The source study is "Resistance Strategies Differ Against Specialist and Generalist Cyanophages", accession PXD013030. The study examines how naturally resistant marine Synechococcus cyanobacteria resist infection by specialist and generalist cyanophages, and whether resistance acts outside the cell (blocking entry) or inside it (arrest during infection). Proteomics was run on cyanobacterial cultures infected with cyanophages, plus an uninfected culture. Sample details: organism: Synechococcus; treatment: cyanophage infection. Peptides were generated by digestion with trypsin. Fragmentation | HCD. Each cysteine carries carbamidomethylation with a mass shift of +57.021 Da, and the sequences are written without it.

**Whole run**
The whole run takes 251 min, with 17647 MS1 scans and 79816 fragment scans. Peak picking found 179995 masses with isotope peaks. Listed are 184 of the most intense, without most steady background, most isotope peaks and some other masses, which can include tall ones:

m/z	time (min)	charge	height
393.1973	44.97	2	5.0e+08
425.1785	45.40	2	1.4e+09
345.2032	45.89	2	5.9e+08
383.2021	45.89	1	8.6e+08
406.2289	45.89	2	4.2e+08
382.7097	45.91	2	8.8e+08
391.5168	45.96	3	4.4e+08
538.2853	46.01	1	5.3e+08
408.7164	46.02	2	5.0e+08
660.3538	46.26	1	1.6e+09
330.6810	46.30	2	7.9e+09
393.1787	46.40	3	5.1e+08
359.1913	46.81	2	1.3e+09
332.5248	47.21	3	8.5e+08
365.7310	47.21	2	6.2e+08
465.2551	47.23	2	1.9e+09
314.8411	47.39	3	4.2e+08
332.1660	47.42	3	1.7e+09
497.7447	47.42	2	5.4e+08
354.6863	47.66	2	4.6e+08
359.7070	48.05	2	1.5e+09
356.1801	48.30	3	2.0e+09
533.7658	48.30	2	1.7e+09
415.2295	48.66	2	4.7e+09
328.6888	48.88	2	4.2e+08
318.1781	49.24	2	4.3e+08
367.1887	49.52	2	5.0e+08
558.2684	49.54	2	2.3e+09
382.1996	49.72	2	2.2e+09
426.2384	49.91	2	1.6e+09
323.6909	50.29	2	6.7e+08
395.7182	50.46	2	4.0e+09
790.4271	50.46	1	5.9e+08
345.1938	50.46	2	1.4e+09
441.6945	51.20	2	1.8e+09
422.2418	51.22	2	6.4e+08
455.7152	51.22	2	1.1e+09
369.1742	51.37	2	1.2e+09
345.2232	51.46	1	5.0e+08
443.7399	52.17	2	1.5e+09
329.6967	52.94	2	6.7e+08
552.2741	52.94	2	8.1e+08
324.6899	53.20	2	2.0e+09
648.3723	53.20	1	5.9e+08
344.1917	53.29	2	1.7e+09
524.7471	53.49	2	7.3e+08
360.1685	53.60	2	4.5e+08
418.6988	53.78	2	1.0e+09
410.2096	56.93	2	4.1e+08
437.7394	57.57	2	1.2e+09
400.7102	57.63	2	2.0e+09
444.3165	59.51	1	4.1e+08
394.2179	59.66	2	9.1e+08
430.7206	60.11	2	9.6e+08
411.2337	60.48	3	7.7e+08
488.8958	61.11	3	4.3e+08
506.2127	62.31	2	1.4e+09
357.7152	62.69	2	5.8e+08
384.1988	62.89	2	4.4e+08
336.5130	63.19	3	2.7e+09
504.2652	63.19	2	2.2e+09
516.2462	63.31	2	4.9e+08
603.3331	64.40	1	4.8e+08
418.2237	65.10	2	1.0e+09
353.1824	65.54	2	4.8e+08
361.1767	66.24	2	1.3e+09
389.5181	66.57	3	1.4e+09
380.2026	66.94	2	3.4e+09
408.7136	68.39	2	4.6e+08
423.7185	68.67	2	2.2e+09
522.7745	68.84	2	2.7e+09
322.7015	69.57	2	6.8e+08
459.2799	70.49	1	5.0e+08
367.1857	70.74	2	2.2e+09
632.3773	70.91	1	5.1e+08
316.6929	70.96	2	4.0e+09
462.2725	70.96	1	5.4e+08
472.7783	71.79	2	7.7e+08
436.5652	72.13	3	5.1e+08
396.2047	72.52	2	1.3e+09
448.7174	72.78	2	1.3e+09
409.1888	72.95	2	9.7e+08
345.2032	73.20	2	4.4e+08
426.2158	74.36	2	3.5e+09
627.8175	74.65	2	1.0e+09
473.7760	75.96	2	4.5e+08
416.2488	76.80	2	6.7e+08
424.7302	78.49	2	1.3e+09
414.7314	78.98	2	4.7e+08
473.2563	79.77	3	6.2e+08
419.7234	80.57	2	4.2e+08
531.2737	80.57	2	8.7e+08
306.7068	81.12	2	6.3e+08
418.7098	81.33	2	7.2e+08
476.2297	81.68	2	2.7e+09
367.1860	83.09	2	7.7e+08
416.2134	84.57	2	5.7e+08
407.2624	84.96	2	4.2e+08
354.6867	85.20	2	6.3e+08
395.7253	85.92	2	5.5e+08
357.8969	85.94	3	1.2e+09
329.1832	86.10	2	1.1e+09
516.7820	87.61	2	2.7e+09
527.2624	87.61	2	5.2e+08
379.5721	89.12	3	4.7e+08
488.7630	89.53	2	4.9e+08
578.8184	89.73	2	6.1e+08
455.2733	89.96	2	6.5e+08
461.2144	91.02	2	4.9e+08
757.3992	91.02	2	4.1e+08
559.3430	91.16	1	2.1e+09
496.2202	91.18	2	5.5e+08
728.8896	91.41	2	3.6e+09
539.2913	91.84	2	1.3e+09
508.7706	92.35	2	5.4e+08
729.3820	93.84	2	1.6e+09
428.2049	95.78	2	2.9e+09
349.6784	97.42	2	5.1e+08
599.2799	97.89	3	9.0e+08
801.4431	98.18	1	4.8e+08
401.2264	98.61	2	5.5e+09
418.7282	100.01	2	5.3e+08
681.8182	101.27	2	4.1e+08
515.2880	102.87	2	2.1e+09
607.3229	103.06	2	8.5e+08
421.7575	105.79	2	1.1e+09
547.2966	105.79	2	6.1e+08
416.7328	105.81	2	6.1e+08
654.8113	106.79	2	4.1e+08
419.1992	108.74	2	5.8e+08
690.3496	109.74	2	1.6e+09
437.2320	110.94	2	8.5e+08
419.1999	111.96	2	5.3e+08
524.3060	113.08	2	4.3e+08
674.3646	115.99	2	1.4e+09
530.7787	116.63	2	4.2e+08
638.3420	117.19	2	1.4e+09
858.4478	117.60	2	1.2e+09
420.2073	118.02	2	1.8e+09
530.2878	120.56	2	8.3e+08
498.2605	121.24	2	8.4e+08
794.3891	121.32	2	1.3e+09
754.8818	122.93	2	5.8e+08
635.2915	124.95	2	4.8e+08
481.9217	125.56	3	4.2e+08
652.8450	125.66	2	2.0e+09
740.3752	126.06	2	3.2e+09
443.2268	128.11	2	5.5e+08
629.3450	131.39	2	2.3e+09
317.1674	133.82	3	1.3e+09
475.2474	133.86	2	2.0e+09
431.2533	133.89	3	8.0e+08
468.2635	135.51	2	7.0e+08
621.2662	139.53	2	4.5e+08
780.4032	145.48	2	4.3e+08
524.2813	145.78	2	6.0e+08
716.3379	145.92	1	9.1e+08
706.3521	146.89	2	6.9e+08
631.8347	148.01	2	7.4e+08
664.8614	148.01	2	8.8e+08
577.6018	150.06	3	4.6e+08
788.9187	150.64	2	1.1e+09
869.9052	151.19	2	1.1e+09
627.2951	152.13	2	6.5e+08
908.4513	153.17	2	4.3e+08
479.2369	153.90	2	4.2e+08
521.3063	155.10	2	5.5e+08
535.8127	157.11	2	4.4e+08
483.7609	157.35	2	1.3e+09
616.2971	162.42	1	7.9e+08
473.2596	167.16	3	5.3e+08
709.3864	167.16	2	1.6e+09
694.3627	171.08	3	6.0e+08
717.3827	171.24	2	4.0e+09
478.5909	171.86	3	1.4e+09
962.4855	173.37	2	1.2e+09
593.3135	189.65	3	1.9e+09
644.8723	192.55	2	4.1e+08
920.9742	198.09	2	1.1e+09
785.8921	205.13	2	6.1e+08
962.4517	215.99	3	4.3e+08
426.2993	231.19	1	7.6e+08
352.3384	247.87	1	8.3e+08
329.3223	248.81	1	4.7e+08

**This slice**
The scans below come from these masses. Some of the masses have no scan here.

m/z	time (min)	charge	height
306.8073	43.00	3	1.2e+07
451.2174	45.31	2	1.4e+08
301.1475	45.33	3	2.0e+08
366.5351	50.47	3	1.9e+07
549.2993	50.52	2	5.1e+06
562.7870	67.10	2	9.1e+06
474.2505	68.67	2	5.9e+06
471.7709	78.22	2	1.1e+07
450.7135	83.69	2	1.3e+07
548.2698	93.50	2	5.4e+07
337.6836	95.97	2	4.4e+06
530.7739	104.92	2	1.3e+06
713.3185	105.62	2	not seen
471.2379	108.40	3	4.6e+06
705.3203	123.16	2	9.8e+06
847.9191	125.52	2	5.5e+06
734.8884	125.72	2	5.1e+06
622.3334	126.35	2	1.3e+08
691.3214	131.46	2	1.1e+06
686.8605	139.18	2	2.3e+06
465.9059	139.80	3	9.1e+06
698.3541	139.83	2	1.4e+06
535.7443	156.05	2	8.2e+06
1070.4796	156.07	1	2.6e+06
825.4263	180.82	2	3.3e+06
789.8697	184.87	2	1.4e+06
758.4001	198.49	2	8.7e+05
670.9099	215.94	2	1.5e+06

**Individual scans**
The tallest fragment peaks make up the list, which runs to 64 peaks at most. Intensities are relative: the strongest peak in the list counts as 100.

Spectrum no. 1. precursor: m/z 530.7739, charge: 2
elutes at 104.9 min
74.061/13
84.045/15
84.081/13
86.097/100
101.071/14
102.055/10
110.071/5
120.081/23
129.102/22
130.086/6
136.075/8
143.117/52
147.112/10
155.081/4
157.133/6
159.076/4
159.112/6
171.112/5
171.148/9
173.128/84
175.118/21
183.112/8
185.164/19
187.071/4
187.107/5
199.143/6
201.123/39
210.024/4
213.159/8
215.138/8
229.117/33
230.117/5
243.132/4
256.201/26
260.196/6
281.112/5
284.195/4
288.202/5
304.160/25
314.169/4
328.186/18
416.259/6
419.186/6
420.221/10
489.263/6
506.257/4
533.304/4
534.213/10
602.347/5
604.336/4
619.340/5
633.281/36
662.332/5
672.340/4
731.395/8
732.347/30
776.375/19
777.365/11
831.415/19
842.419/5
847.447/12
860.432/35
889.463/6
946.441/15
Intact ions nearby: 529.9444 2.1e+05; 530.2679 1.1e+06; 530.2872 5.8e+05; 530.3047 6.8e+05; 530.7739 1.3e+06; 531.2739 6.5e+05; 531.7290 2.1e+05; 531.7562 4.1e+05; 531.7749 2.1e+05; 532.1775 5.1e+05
Rank 1: TVEEINDLK
Confidence: 90%
What each peak is: 74.061 = a_1, 84.045 = E-H2O immonium, 84.081 = K-NH3 immonium, 86.097 = L/I immonium, 102.055 = E immonium, 129.102 = y_1-H2O, 130.086 = y_1-NH3, 147.112 = y_1, 173.128 = a_2, 183.112 = b_2-H2O, 201.123 = b_2, 260.196 = y_2, 489.263 = y_4, 602.347 = y_5, 731.395 = y_6, 842.419 = y_7-H2O, 860.432 = y_7
Probably co-isolated: IDVVVDDER [z=2] - 175.118 = y_1, 229.117 = b_2, 304.160 = y_2, 328.186 = b_3, 419.186 = y_3, 534.213 = y_4, 633.281 = y_5, 732.347 = y_6, 831.415 = y_7, 946.441 = y_8

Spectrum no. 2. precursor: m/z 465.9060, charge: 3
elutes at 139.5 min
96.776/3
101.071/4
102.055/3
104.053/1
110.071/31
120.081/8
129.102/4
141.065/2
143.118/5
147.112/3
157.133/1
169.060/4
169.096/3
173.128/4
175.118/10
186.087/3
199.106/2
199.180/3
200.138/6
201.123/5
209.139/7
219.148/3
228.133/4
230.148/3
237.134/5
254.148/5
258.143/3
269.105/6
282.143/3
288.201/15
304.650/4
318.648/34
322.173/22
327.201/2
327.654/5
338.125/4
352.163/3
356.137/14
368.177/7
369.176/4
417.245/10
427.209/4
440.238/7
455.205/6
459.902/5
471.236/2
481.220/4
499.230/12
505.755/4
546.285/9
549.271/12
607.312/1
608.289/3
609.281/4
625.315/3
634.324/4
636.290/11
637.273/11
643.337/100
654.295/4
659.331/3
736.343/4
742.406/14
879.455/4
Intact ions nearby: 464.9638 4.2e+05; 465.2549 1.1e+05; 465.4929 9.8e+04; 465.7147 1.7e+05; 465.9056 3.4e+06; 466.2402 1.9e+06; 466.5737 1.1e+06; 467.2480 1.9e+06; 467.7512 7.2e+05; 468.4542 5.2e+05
Rank 1: QGLSMHVPEELR
Confidence: 99%
What each peak is: 101.071 = a_1, 102.055 = E immonium, 104.053 = M immonium, 110.071 = H immonium, 169.060 = b_2-NH3, 173.128 = LS-CO internal, 175.118 = y_1, 186.087 = b_2, 201.123 = LS internal, 209.139 = HV-CO internal, 237.134 = HV internal, 258.143 = GLS internal, 269.105 = MH internal, 282.143 = b_3-NH3, 288.201 = y_2, 318.648 = b_6-H2O++, 322.173 = y_5++, 327.654 = b_6++, 338.125 = SMH-H2O internal, 356.137 = SMH internal, 369.176 = b_4-NH3, 417.245 = y_3, 440.238 = y_7++, 455.205 = SMHV internal, 459.902 = precursor-H2O+++, 499.230 = b_5-H2O, 505.755 = y_8++, 546.285 = y_4, 549.271 = y_9++, 625.315 = y_11-H2O++, 634.324 = y_11++, 636.290 = b_6-H2O, 637.273 = b_6-NH3, 643.337 = y_5, 654.295 = b_6, 736.343 = b_7-NH3, 742.406 = y_6

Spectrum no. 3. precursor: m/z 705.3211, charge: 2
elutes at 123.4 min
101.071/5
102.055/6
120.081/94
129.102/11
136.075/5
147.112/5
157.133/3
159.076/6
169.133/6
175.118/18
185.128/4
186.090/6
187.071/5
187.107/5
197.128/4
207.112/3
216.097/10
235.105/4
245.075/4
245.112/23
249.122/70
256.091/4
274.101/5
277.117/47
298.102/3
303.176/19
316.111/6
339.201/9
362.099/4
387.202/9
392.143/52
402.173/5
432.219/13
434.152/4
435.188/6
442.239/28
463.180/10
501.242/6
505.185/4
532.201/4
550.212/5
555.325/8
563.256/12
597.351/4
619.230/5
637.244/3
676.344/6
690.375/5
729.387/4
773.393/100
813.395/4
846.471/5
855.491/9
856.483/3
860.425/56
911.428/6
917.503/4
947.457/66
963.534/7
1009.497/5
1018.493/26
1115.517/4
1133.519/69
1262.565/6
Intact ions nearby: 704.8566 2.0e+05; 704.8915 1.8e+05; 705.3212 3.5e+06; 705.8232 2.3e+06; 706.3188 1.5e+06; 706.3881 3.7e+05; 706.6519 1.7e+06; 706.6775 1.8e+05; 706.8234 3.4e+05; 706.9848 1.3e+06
Rank 1: FEDASSPLMEQR
Confidence: 99%
What each peak is: 101.071 = Q immonium, 102.055 = E immonium, 120.081 = F immonium, 159.076 = AS internal, 175.118 = y_1, 187.071 = DA internal, 245.075 = ED internal, 249.122 = a_2, 256.091 = DAS-H2O internal, 274.101 = DAS internal, 277.117 = b_2, 298.102 = EDA-H2O internal, 303.176 = y_2, 316.111 = EDA internal, 387.202 = y_6++, 392.143 = b_3, 432.219 = y_3, 435.188 = a_4, 463.180 = b_4, 501.242 = y_9-NH3++, 532.201 = b_5-H2O, 550.212 = b_5, 563.256 = y_4, 619.230 = b_6-H2O, 637.244 = b_6, 676.344 = y_5, 773.393 = y_6, 860.425 = y_7, 947.457 = y_8, 1018.493 = y_9, 1115.517 = y_10-H2O, 1133.519 = y_10, 1262.565 = y_11

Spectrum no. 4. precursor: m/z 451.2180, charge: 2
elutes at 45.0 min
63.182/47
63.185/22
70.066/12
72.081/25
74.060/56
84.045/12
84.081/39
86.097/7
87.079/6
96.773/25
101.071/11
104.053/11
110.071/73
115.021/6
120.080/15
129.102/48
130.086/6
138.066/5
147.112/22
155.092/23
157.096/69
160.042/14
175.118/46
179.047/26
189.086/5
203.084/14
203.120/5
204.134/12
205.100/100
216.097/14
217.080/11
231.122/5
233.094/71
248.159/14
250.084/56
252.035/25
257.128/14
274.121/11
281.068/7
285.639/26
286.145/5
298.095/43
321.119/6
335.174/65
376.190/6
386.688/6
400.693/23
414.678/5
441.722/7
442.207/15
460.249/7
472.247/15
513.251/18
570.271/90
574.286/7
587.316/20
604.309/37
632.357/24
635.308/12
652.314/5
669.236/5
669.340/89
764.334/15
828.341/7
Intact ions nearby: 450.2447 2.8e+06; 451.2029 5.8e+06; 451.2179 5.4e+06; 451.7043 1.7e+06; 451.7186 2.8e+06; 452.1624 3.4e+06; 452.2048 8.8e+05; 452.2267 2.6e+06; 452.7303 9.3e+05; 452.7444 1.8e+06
Rank 1: TMVGHNSR
Confidence: 99%
What each peak is: 72.081 = V immonium, 74.060 = a_1, 104.053 = M immonium, 110.071 = H immonium, 129.102 = VG-CO internal, 157.096 = VG internal, 175.118 = y_1, 205.100 = a_2, 233.094 = b_2, 257.128 = y_4++, 285.639 = y_5++, 335.174 = y_6++, 376.190 = y_3, 400.693 = y_7++, 442.207 = precursor-H2O++, 513.251 = y_4, 570.271 = y_5, 652.314 = y_6-NH3, 669.340 = y_6

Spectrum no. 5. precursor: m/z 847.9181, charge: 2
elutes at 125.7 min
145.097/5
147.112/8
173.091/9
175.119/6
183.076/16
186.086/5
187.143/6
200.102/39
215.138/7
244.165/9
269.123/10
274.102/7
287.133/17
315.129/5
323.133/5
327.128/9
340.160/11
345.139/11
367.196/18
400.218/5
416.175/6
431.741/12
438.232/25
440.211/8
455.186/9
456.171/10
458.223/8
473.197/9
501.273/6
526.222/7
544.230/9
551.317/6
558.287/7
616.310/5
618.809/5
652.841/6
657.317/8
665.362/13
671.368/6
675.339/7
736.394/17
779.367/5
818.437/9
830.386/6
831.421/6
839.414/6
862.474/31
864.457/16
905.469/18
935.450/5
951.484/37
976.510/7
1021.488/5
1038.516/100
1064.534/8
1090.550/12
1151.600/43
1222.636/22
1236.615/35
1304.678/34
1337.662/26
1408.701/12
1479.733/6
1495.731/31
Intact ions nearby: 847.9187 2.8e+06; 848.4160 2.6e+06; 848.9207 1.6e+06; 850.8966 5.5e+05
Rank 1: AQSADALSSQANIAGYK
Confidence: 99%
What each peak is: 147.112 = y_1, 183.076 = b_2-NH3, 186.086 = AN internal, 200.102 = b_2, 269.123 = b_3-H2O, 274.102 = SAD internal, 287.133 = b_3, 340.160 = b_4-H2O, 345.139 = SADA internal, 367.196 = y_3, 438.232 = y_4, 455.186 = b_5-H2O, 456.171 = b_5-NH3, 473.197 = b_5, 526.222 = b_6-H2O, 544.230 = b_6, 551.317 = y_5, 657.317 = b_7, 665.362 = y_6, 736.394 = y_7, 864.457 = y_8, 951.484 = y_9, 1021.488 = y_10-NH3, 1038.516 = y_10, 1151.600 = y_11, 1222.636 = y_12, 1337.662 = y_13, 1408.701 = y_14, 1495.731 = y_15

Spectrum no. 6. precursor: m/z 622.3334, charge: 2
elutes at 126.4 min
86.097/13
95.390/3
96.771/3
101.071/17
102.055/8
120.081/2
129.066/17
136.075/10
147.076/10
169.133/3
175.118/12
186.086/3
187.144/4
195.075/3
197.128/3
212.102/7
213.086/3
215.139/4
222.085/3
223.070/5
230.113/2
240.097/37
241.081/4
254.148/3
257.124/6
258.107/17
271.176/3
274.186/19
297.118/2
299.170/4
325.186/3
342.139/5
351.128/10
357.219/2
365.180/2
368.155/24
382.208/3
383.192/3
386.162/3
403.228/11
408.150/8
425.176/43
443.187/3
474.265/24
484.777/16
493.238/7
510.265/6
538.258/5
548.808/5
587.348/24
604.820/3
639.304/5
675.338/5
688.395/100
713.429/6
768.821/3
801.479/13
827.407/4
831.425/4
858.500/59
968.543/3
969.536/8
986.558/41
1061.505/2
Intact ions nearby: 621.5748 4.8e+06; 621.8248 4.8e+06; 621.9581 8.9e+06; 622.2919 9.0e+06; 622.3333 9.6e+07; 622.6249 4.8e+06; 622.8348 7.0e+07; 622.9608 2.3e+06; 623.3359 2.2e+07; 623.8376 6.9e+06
Rank 1: EQQGITLAEVR
Confidence: 99%
What each peak is: 86.097 = L/I immonium, 101.071 = Q immonium, 102.055 = a_1, 175.118 = y_1, 186.086 = QG internal, 187.144 = IT-CO internal, 197.128 = IT-H2O internal, 215.139 = IT internal, 230.113 = a_2, 240.097 = b_2-H2O, 241.081 = b_2-NH3, 257.124 = QQ internal, 258.107 = b_2, 274.186 = y_2, 299.170 = QGI internal, 368.155 = b_3-H2O, 386.162 = b_3, 403.228 = y_3, 425.176 = b_4-H2O, 443.187 = b_4, 474.265 = y_4, 484.777 = y_9-H2O++, 538.258 = b_5-H2O, 548.808 = y_10-H2O++, 587.348 = y_5, 639.304 = b_6-H2O, 688.395 = y_6, 801.479 = y_7, 858.500 = y_8, 968.543 = y_9-H2O, 969.536 = y_9-NH3, 986.558 = y_9

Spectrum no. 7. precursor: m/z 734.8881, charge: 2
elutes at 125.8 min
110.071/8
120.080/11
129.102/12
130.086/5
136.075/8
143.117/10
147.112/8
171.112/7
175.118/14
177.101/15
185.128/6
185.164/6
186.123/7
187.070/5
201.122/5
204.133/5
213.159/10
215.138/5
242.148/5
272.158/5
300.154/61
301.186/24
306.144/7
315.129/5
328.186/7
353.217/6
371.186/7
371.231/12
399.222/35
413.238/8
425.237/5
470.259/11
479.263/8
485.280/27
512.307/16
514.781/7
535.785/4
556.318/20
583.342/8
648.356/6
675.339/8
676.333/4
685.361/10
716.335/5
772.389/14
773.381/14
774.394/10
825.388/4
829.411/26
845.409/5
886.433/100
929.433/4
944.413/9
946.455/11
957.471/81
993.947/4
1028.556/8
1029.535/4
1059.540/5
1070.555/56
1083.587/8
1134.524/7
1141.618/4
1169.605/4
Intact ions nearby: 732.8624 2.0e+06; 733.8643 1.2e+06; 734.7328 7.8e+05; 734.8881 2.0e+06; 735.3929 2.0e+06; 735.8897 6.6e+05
Rank 1: ADLVLAGGSEAPVNR
Confidence: 99%
What each peak is: 175.118 = y_1, 185.128 = LA internal, 185.164 = LV-CO internal, 187.070 = b_2, 213.159 = LV internal, 242.148 = LAG internal, 272.158 = a_3, 300.154 = b_3, 328.186 = DLV internal, 399.222 = b_4, 485.280 = y_4, 512.307 = b_5, 535.785 = y_11++, 556.318 = y_5, 583.342 = b_6, 685.361 = y_6, 772.389 = y_7, 829.411 = y_8, 886.433 = y_9, 957.471 = y_10, 1070.555 = y_11

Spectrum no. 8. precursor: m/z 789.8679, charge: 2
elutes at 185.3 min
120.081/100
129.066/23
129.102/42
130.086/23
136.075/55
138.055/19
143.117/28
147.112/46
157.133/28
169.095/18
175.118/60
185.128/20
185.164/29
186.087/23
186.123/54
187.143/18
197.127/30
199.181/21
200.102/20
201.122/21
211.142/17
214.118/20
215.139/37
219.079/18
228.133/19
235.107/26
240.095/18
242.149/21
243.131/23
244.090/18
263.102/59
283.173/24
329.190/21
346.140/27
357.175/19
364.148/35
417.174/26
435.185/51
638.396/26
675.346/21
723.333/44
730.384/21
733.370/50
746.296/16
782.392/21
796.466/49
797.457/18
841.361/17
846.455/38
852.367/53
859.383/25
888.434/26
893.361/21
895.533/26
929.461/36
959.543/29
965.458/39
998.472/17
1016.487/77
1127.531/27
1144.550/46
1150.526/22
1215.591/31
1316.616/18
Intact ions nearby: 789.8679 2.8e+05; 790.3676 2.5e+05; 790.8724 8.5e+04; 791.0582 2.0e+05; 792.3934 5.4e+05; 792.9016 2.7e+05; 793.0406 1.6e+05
Rank 1: FDTAQSFETYLEK
Confidence: 99%
What each peak is: 120.081 = F immonium, 129.102 = y_1-H2O, 130.086 = y_1-NH3, 136.075 = Y immonium, 147.112 = y_1, 235.107 = a_2, 263.102 = b_2, 346.140 = b_3-H2O, 364.148 = b_3, 417.174 = b_4-H2O, 435.185 = b_4, 782.392 = y_6, 929.461 = y_7, 998.472 = y_8-H2O, 1016.487 = y_8, 1127.531 = y_9-NH3, 1144.550 = y_9, 1215.591 = y_10, 1316.616 = y_11

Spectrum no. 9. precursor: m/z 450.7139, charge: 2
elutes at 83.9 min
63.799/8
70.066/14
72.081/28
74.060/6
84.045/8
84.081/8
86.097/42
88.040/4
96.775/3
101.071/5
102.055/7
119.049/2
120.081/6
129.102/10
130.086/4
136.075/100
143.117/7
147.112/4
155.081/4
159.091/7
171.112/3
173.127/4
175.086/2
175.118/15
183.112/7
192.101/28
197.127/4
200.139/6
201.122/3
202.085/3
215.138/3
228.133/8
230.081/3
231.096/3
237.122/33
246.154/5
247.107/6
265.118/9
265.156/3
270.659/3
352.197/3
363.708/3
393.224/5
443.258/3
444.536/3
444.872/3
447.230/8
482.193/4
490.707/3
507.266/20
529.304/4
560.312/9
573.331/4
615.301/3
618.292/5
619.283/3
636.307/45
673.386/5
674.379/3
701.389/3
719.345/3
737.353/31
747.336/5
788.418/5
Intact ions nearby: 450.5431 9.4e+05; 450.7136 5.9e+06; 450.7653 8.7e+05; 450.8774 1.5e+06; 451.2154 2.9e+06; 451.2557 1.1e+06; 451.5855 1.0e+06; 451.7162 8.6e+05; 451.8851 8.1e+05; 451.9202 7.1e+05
Rank 1: YTENFAR
Confidence: 99%
What each peak is: 74.060 = T immonium, 84.045 = E-H2O immonium, 102.055 = E immonium, 120.081 = F immonium, 136.075 = Y immonium, 175.118 = y_1, 231.096 = TE internal, 237.122 = a_2, 246.154 = y_2, 247.107 = b_2-H2O, 265.118 = b_2, 393.224 = y_3, 507.266 = y_4, 618.292 = y_5-H2O, 619.283 = y_5-NH3, 636.307 = y_5, 719.345 = y_6-H2O, 737.353 = y_6

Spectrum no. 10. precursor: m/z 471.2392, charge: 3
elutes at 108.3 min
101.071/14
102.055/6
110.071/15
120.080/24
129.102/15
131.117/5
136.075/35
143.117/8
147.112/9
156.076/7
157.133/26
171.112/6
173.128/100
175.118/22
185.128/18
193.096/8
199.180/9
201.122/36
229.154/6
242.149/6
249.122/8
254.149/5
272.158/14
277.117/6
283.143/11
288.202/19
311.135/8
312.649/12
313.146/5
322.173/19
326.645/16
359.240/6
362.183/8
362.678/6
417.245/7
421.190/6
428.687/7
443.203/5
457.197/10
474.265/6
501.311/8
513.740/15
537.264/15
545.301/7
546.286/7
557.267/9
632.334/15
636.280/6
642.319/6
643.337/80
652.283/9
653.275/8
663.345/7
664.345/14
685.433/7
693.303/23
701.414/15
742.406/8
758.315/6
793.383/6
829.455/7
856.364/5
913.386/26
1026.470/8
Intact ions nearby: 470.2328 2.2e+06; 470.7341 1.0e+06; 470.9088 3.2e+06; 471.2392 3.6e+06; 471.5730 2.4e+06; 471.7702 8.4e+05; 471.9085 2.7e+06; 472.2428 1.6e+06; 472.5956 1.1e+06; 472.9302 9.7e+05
Compared with scan 2, the neutral mass is about 16.00 Da heavier. Shared peaks include that scan's y_1, y_2, y_3, y_4, y_5, y_5++ and y_6. Shifted by that mass, divided by the ion's charge: that scan's y_9++ to 557.267, y_11++ to 642.319.
Rank 1: QGLSM[+15.9949]HVPEELR
Confidence: 98%
What each peak is: 101.071 = a_1, 102.055 = E immonium, 110.071 = H immonium, 175.118 = y_1, 288.202 = y_2, 322.173 = y_5++, 326.645 = b_6-H2O++, 417.245 = y_3, 546.286 = y_4, 557.267 = y_9++, 642.319 = y_11++, 643.337 = y_5, 652.283 = b_6-H2O, 742.406 = y_6

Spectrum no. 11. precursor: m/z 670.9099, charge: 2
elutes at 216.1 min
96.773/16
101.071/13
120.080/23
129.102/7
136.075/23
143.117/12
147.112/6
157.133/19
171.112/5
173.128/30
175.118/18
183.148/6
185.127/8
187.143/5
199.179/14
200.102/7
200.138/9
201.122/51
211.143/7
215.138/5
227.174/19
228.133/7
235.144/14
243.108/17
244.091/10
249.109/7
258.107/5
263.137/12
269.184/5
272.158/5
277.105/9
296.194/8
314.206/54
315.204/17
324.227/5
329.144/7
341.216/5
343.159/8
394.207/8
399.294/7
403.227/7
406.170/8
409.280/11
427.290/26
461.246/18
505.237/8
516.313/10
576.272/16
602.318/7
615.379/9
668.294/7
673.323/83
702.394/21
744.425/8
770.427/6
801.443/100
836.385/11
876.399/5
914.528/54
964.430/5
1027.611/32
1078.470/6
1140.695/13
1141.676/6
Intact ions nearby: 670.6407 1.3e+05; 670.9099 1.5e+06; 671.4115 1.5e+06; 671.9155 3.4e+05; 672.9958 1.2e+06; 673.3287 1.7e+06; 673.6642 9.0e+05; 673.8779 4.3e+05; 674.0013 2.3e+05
Rank 1: SIILLGEVIVER
Confidence: 99%
What each peak is: 143.117 = LG-CO internal, 171.112 = LG internal, 173.128 = a_2, 175.118 = y_1, 199.179 = II-CO internal, 201.122 = b_2, 227.174 = II internal, 296.194 = b_3-H2O, 314.206 = b_3, 399.294 = a_4, 403.227 = y_3, 409.280 = b_4-H2O, 427.290 = b_4, 516.313 = y_4, 615.379 = y_5, 744.425 = y_6, 801.443 = y_7, 914.528 = y_8, 1027.611 = y_9, 1140.695 = y_10

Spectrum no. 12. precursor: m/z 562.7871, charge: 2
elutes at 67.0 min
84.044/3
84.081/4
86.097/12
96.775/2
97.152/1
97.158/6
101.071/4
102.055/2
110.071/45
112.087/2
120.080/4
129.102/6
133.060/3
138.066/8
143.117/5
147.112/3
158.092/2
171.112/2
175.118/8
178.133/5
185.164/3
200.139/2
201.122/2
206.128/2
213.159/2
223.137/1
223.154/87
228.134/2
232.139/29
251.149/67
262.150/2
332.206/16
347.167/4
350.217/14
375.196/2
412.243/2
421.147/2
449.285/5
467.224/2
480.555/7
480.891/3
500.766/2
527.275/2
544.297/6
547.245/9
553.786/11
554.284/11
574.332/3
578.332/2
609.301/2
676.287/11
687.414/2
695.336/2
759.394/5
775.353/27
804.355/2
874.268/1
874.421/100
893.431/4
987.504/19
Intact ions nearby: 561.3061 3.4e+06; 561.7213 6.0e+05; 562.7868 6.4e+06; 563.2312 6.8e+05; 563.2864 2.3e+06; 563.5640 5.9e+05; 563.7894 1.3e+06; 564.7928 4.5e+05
Rank 1: HIVVEAEDGR
Confidence: 99%
What each peak is: 84.044 = E-H2O immonium, 86.097 = L/I immonium, 102.055 = E immonium, 110.071 = H immonium, 112.087 = R-NH3 immonium, 158.092 = y_1-NH3, 175.118 = y_1, 185.164 = IV-CO internal, 213.159 = IV internal, 223.154 = a_2, 232.139 = y_2, 251.149 = b_2, 332.206 = b_3-H2O, 347.167 = y_3, 350.217 = b_3, 449.285 = b_4, 547.245 = y_5, 553.786 = precursor-H2O++, 554.284 = precursor-H2O++ iso1, 578.332 = b_5, 676.287 = y_6, 775.353 = y_7, 874.421 = y_8, 893.431 = b_8, 987.504 = y_9

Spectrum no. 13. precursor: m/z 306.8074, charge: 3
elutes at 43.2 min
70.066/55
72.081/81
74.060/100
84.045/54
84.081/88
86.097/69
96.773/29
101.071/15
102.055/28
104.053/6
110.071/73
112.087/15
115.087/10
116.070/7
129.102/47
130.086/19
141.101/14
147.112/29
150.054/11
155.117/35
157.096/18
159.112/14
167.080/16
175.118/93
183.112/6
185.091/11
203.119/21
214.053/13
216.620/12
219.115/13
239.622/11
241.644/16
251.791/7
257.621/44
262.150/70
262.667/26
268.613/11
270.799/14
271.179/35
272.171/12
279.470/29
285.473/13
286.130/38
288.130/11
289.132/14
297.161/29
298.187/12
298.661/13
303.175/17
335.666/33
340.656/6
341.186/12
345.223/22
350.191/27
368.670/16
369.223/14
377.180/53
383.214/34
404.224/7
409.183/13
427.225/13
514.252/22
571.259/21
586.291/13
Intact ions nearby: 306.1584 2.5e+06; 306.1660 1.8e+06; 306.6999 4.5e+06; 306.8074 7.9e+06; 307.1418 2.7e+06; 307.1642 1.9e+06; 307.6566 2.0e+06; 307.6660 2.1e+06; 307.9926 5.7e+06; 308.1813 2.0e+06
Rank 1: TM[+15.9949]VGHN[+0.9840]SR
Confidence: 99%
What each peak is: 72.081 = V immonium, 74.060 = a_1, 104.053 = M immonium, 110.071 = H immonium, 112.087 = R-NH3 immonium, 175.118 = y_1, 185.091 = b_2-CH4SO, 257.621 = y_4++, 262.150 = y_2, 285.473 = precursor-CH4SO+++, 286.130 = y_5++, 335.666 = y_6++, 377.180 = y_3, 409.183 = y_7++, 571.259 = y_5

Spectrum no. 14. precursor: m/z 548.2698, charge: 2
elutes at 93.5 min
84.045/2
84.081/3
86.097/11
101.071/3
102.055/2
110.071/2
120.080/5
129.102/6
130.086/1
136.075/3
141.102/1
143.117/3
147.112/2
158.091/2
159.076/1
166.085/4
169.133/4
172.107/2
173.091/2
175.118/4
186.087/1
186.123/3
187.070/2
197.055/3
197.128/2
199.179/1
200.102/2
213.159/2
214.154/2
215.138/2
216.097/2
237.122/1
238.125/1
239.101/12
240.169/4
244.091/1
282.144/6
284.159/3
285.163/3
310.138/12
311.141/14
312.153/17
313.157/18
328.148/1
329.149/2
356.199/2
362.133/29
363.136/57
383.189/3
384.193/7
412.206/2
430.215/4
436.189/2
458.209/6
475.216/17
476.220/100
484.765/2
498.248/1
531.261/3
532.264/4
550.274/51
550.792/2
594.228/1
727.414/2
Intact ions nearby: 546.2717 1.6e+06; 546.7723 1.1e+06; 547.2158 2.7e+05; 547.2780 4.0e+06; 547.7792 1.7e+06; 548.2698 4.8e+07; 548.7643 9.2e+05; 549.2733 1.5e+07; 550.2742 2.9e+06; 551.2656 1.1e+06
Rank 1: no peptide assigned

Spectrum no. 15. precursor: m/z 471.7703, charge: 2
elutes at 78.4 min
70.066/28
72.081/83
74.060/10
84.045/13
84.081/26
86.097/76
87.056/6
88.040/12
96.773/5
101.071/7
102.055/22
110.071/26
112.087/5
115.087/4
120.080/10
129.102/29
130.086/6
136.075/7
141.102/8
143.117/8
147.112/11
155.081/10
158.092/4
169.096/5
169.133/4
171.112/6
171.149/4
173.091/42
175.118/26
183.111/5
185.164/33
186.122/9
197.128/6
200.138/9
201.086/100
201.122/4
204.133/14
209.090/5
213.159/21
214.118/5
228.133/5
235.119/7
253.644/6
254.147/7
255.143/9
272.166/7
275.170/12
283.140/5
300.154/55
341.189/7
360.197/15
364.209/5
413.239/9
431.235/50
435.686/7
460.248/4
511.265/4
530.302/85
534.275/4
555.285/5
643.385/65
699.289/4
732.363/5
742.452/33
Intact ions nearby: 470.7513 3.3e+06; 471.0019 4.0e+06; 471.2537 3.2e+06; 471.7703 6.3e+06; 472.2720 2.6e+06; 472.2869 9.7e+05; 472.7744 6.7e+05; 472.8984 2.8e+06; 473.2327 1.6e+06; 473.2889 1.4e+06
Rank 1: AEVIVAANR
Confidence: 99%
What each peak is: 72.081 = V immonium, 84.045 = E-H2O immonium, 86.097 = L/I immonium, 87.056 = N immonium, 102.055 = E immonium, 112.087 = R-NH3 immonium, 143.117 = VA-CO internal, 158.092 = y_1-NH3, 171.112 = VA internal, 173.091 = a_2, 175.118 = y_1, 185.164 = VI-CO internal, 201.086 = b_2, 213.159 = VI internal, 300.154 = b_3, 360.197 = y_3, 413.239 = b_4, 431.235 = y_4, 530.302 = y_5, 643.385 = y_6, 742.452 = y_7

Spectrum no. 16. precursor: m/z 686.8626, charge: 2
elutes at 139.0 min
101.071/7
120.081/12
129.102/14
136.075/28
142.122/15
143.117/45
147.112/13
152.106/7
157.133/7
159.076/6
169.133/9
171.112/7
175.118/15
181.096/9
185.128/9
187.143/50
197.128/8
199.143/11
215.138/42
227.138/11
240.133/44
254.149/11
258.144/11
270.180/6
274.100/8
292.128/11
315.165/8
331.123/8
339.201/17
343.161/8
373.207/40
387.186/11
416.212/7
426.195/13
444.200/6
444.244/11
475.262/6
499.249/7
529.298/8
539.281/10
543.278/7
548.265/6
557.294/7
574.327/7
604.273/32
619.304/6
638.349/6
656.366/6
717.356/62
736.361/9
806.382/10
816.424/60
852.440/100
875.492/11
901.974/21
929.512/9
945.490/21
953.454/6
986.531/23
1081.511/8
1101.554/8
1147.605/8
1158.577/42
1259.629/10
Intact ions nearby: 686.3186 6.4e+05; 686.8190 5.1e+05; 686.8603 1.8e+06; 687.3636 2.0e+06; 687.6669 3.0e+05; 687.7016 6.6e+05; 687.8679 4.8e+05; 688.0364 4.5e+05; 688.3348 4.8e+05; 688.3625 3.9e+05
Rank 1: LTGDGLVICAPEK
Confidence: 99%
What each peak is: 129.102 = y_1-H2O, 143.117 = GL-CO internal, 147.112 = y_1, 159.076 = TG internal, 171.112 = GL internal, 187.143 = a_2, 197.128 = b_2-H2O, 215.138 = b_2, 254.149 = b_3-H2O, 258.144 = y_2-H2O, 270.180 = GLV internal, 274.100 = TGD internal, 331.123 = TGDG internal, 343.161 = GDGL internal, 373.207 = y_3, 387.186 = b_4, 426.195 = b_5-H2O, 444.244 = y_4, 529.298 = a_6, 539.281 = b_6-H2O, 557.294 = b_6, 604.273 = y_5, 638.349 = b_7-H2O, 717.356 = y_6, 816.424 = y_7, 929.512 = y_8, 986.531 = y_9, 1101.554 = y_10, 1158.577 = y_11, 1259.629 = y_12

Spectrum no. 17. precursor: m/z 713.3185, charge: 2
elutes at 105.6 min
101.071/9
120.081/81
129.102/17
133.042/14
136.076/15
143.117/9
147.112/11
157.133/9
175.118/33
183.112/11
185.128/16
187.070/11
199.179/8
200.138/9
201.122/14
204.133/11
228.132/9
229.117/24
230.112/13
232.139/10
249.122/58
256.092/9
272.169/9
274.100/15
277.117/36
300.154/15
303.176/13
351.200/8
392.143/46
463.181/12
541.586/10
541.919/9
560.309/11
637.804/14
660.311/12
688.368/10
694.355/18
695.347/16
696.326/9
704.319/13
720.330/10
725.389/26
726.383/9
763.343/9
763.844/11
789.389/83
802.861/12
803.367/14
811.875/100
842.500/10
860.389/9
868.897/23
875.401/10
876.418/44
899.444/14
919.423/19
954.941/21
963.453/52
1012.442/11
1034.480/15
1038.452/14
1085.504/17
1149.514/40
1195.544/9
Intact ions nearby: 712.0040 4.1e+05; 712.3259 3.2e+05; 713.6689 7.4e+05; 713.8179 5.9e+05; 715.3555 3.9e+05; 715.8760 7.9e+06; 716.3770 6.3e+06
Compared with scan 3, this peptide measures about 15.99 Da heavier. Shared peaks include scan 3's b_2, b_3, b_4, y_1 and y_2. Shifted by that mass: that scan's y_6 to 789.389, y_7 to 876.418, y_8 to 963.453, y_9 to 1034.480, y_10 to 1149.514.
Rank 1: FEDASSPLM[+15.9949]EQR
Confidence: 99%
What each peak is: 101.071 = Q immonium, 120.081 = F immonium, 175.118 = y_1, 187.070 = DA internal, 249.122 = a_2, 256.092 = DAS-H2O internal, 274.100 = DAS internal, 277.117 = b_2, 303.176 = y_2, 392.143 = b_3, 463.181 = b_4, 725.389 = y_6-CH4SO, 789.389 = y_6, 876.418 = y_7, 963.453 = y_8, 1034.480 = y_9, 1149.514 = y_10

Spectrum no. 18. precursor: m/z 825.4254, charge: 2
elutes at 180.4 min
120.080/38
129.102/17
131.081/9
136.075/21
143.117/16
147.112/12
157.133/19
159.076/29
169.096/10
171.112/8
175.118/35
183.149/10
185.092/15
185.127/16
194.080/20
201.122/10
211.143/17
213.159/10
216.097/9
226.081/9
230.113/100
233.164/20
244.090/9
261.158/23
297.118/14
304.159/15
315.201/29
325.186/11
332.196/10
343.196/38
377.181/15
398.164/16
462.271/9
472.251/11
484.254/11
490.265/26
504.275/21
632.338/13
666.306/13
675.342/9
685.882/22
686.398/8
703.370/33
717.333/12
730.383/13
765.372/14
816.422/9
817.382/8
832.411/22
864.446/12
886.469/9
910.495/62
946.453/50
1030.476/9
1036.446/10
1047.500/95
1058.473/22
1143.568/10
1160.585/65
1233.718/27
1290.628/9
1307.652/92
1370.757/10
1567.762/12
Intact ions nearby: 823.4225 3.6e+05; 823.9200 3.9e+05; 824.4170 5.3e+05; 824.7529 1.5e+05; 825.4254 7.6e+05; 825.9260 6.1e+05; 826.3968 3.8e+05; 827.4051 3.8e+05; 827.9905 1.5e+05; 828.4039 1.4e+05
Rank 1: SAAIFLTNEAQSLER
Confidence: 99%
What each peak is: 120.080 = F immonium, 131.081 = a_2, 157.133 = AI-CO internal, 159.076 = b_2, 175.118 = y_1, 185.127 = AI internal, 201.122 = SL internal, 216.097 = TN internal, 226.081 = NE-H2O internal, 230.113 = b_3, 233.164 = IF-CO internal, 244.090 = NE internal, 261.158 = IF internal, 304.159 = y_2, 315.201 = a_4, 325.186 = b_4-H2O, 332.196 = AIF internal, 343.196 = b_4, 462.271 = a_5, 472.251 = b_5-H2O, 490.265 = b_5, 504.275 = y_4, 632.338 = y_5, 703.370 = y_6, 816.422 = precursor-H2O++, 832.411 = y_7, 946.453 = y_8, 1030.476 = y_9-NH3, 1047.500 = y_9, 1143.568 = y_10-NH3, 1160.585 = y_10, 1290.628 = y_11-NH3, 1307.652 = y_11

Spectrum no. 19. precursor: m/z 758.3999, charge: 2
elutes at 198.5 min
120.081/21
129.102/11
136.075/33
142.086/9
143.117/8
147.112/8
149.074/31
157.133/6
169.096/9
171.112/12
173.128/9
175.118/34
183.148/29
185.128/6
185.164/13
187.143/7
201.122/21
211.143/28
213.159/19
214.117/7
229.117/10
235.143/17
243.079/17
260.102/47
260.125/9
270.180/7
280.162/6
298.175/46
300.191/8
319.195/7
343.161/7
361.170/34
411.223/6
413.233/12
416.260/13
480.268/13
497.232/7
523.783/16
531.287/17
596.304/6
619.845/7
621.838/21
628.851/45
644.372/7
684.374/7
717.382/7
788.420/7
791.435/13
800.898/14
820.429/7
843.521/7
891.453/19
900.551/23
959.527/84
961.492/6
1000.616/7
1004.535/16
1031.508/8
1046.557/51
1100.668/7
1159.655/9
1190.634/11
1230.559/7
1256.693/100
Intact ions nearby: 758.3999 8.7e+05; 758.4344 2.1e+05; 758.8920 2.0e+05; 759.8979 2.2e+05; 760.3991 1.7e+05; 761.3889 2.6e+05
Rank 1: MQPLSPAFIDQLR
Confidence: 99%
What each peak is: 120.081 = F immonium, 169.096 = PA internal, 173.128 = LS-CO internal, 175.118 = y_1, 183.148 = PL-CO internal, 201.122 = LS internal, 211.143 = PL internal, 229.117 = ID internal, 243.079 = b_2-NH3, 260.102 = b_2, 280.162 = PLS-H2O internal, 298.175 = PLS internal, 416.260 = y_3, 480.268 = y_8++, 523.783 = y_9++, 531.287 = y_4, 619.845 = y_11-H2O++, 628.851 = y_11++, 644.372 = y_5, 791.435 = y_6, 959.527 = y_8, 1046.557 = y_9, 1256.693 = y_11

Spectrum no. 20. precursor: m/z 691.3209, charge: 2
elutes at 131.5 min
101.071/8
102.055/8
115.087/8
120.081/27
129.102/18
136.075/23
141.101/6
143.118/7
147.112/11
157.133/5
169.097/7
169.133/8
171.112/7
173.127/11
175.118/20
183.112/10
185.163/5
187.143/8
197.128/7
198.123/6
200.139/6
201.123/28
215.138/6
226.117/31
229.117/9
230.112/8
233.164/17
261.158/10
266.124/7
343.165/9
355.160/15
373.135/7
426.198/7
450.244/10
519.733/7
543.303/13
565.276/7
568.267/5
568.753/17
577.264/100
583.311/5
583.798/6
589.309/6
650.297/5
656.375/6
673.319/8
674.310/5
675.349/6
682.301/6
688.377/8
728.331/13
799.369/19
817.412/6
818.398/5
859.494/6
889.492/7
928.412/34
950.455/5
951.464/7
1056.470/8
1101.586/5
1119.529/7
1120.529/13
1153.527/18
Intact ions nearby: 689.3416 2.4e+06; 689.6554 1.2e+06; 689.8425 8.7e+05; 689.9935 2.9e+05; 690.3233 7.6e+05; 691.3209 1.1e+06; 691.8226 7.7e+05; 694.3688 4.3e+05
Rank 1: EVPQEAYDQFR
Confidence: 99%
What each peak is: 101.071 = Q immonium, 102.055 = a_1, 120.081 = F immonium, 136.075 = Y immonium, 169.133 = VP-CO internal, 175.118 = y_1, 197.128 = VP internal, 198.123 = PQ-CO internal, 201.123 = a_2, 226.117 = PQ internal, 229.117 = b_2, 355.160 = PQE internal, 426.198 = PQEA internal, 450.244 = y_3, 519.733 = y_8-H2O++, 565.276 = y_4, 568.753 = y_9-NH3++, 577.264 = y_9++, 728.331 = y_5, 799.369 = y_6, 928.412 = y_7, 1056.470 = y_8, 1153.527 = y_9

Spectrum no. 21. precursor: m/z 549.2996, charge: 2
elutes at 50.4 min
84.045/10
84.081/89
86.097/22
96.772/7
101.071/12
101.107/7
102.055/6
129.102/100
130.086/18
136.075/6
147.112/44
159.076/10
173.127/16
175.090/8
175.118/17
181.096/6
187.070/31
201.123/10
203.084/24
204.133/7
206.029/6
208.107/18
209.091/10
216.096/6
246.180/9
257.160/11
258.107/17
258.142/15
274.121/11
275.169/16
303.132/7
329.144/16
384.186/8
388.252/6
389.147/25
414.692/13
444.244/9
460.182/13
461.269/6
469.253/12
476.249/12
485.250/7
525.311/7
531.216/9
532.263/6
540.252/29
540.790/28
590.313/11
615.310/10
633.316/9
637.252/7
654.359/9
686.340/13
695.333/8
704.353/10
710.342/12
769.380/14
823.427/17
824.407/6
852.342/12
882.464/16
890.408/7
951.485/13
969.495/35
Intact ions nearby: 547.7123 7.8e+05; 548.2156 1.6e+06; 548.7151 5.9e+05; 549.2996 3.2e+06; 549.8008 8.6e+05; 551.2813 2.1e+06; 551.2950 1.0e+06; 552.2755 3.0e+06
Rank 1: KSIDEHIQK
Confidence: 99%
What each peak is: 84.045 = E-H2O immonium, 84.081 = K-NH3 immonium, 86.097 = L/I immonium, 101.071 = Q immonium, 101.107 = a_1, 102.055 = E immonium, 129.102 = y_1-H2O, 130.086 = y_1-NH3, 147.112 = y_1, 257.160 = y_2-H2O, 258.142 = y_2-NH3, 275.169 = y_2, 388.252 = y_3, 444.244 = b_4, 476.249 = b_8++, 485.250 = y_8++, 525.311 = y_4, 540.790 = precursor-NH3++, 654.359 = y_5, 710.342 = b_6, 769.380 = y_6, 823.427 = b_7, 882.464 = y_7, 951.485 = b_8, 969.495 = y_8

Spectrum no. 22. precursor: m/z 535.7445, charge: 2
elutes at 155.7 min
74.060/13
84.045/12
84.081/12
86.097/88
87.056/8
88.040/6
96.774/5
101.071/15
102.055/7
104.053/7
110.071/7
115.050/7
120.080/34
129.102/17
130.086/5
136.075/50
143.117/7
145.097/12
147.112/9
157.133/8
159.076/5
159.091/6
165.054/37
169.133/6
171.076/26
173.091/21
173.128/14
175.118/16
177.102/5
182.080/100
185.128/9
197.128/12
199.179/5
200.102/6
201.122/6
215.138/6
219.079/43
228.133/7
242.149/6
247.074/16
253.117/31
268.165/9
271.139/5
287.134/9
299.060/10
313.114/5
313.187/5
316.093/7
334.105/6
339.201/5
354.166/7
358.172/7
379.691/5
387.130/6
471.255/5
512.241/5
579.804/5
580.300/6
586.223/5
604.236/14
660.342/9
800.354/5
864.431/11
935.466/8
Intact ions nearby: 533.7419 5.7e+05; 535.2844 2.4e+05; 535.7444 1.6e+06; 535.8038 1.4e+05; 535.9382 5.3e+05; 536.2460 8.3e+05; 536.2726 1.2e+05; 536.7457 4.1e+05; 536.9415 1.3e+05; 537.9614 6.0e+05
Rank 1: DMSAQALTAY
Confidence: 99%
What each peak is: 74.060 = T immonium, 84.045 = Q-NH3 immonium, 86.097 = L/I immonium, 88.040 = a_1, 101.071 = Q immonium, 104.053 = M immonium, 136.075 = Y immonium, 145.097 = TA-CO internal, 157.133 = AL-CO internal, 159.076 = SA internal, 173.091 = TA internal, 182.080 = y_1, 185.128 = AL internal, 197.128 = LT-H2O internal, 200.102 = AQ internal, 215.138 = LT internal, 219.079 = a_2, 247.074 = b_2, 253.117 = y_2, 271.139 = AQA internal, 287.134 = SAQ internal, 313.187 = QAL internal, 316.093 = b_3-H2O, 334.105 = b_3, 354.166 = y_3, 358.172 = SAQA internal, 387.130 = b_4-H2O, 586.223 = b_6-H2O, 604.236 = b_6, 800.354 = b_8-H2O

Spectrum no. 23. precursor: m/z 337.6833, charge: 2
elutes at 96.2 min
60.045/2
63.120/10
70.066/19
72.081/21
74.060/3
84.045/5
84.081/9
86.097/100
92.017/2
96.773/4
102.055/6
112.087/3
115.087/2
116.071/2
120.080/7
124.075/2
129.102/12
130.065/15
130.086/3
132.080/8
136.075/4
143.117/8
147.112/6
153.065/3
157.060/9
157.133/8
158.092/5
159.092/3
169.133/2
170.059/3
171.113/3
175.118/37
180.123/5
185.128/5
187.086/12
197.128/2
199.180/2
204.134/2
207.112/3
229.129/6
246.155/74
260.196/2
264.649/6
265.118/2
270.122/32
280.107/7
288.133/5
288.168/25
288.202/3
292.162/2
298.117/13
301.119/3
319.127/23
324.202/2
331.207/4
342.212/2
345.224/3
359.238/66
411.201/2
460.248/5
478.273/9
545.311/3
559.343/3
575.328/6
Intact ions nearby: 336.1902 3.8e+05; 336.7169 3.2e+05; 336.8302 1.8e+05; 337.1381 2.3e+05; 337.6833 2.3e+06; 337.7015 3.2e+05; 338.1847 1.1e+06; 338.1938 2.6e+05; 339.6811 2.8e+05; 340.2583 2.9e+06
Rank 1: unidentified

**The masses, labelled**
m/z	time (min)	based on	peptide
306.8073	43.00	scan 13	TM[+15.9949]VGHN[+0.9840]SR
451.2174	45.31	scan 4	TMVGHNSR
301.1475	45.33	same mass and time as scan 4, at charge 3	TMVGHNSR
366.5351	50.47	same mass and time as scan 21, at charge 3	KSIDEHIQK
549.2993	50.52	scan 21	KSIDEHIQK
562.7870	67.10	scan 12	HIVVEAEDGR
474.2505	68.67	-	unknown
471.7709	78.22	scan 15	AEVIVAANR
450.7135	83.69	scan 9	YTENFAR
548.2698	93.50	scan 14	unknown
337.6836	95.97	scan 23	unknown
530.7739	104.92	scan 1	TVEEINDLK
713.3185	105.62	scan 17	FEDASSPLM[+15.9949]EQR
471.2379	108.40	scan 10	QGLSM[+15.9949]HVPEELR
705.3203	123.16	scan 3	FEDASSPLMEQR
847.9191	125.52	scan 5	AQSADALSSQANIAGYK
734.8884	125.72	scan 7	ADLVLAGGSEAPVNR
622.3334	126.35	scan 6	EQQGITLAEVR
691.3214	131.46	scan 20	EVPQEAYDQFR
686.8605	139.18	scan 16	LTGDGLVICAPEK
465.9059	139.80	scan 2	QGLSMHVPEELR
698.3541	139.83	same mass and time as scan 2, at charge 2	QGLSMHVPEELR
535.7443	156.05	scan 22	DMSAQALTAY
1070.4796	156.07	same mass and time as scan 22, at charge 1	DMSAQALTAY
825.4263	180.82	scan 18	SAAIFLTNEAQSLER
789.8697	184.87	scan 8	FDTAQSFETYLEK
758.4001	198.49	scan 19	MQPLSPAFIDQLR
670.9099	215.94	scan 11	SIILLGEVIVER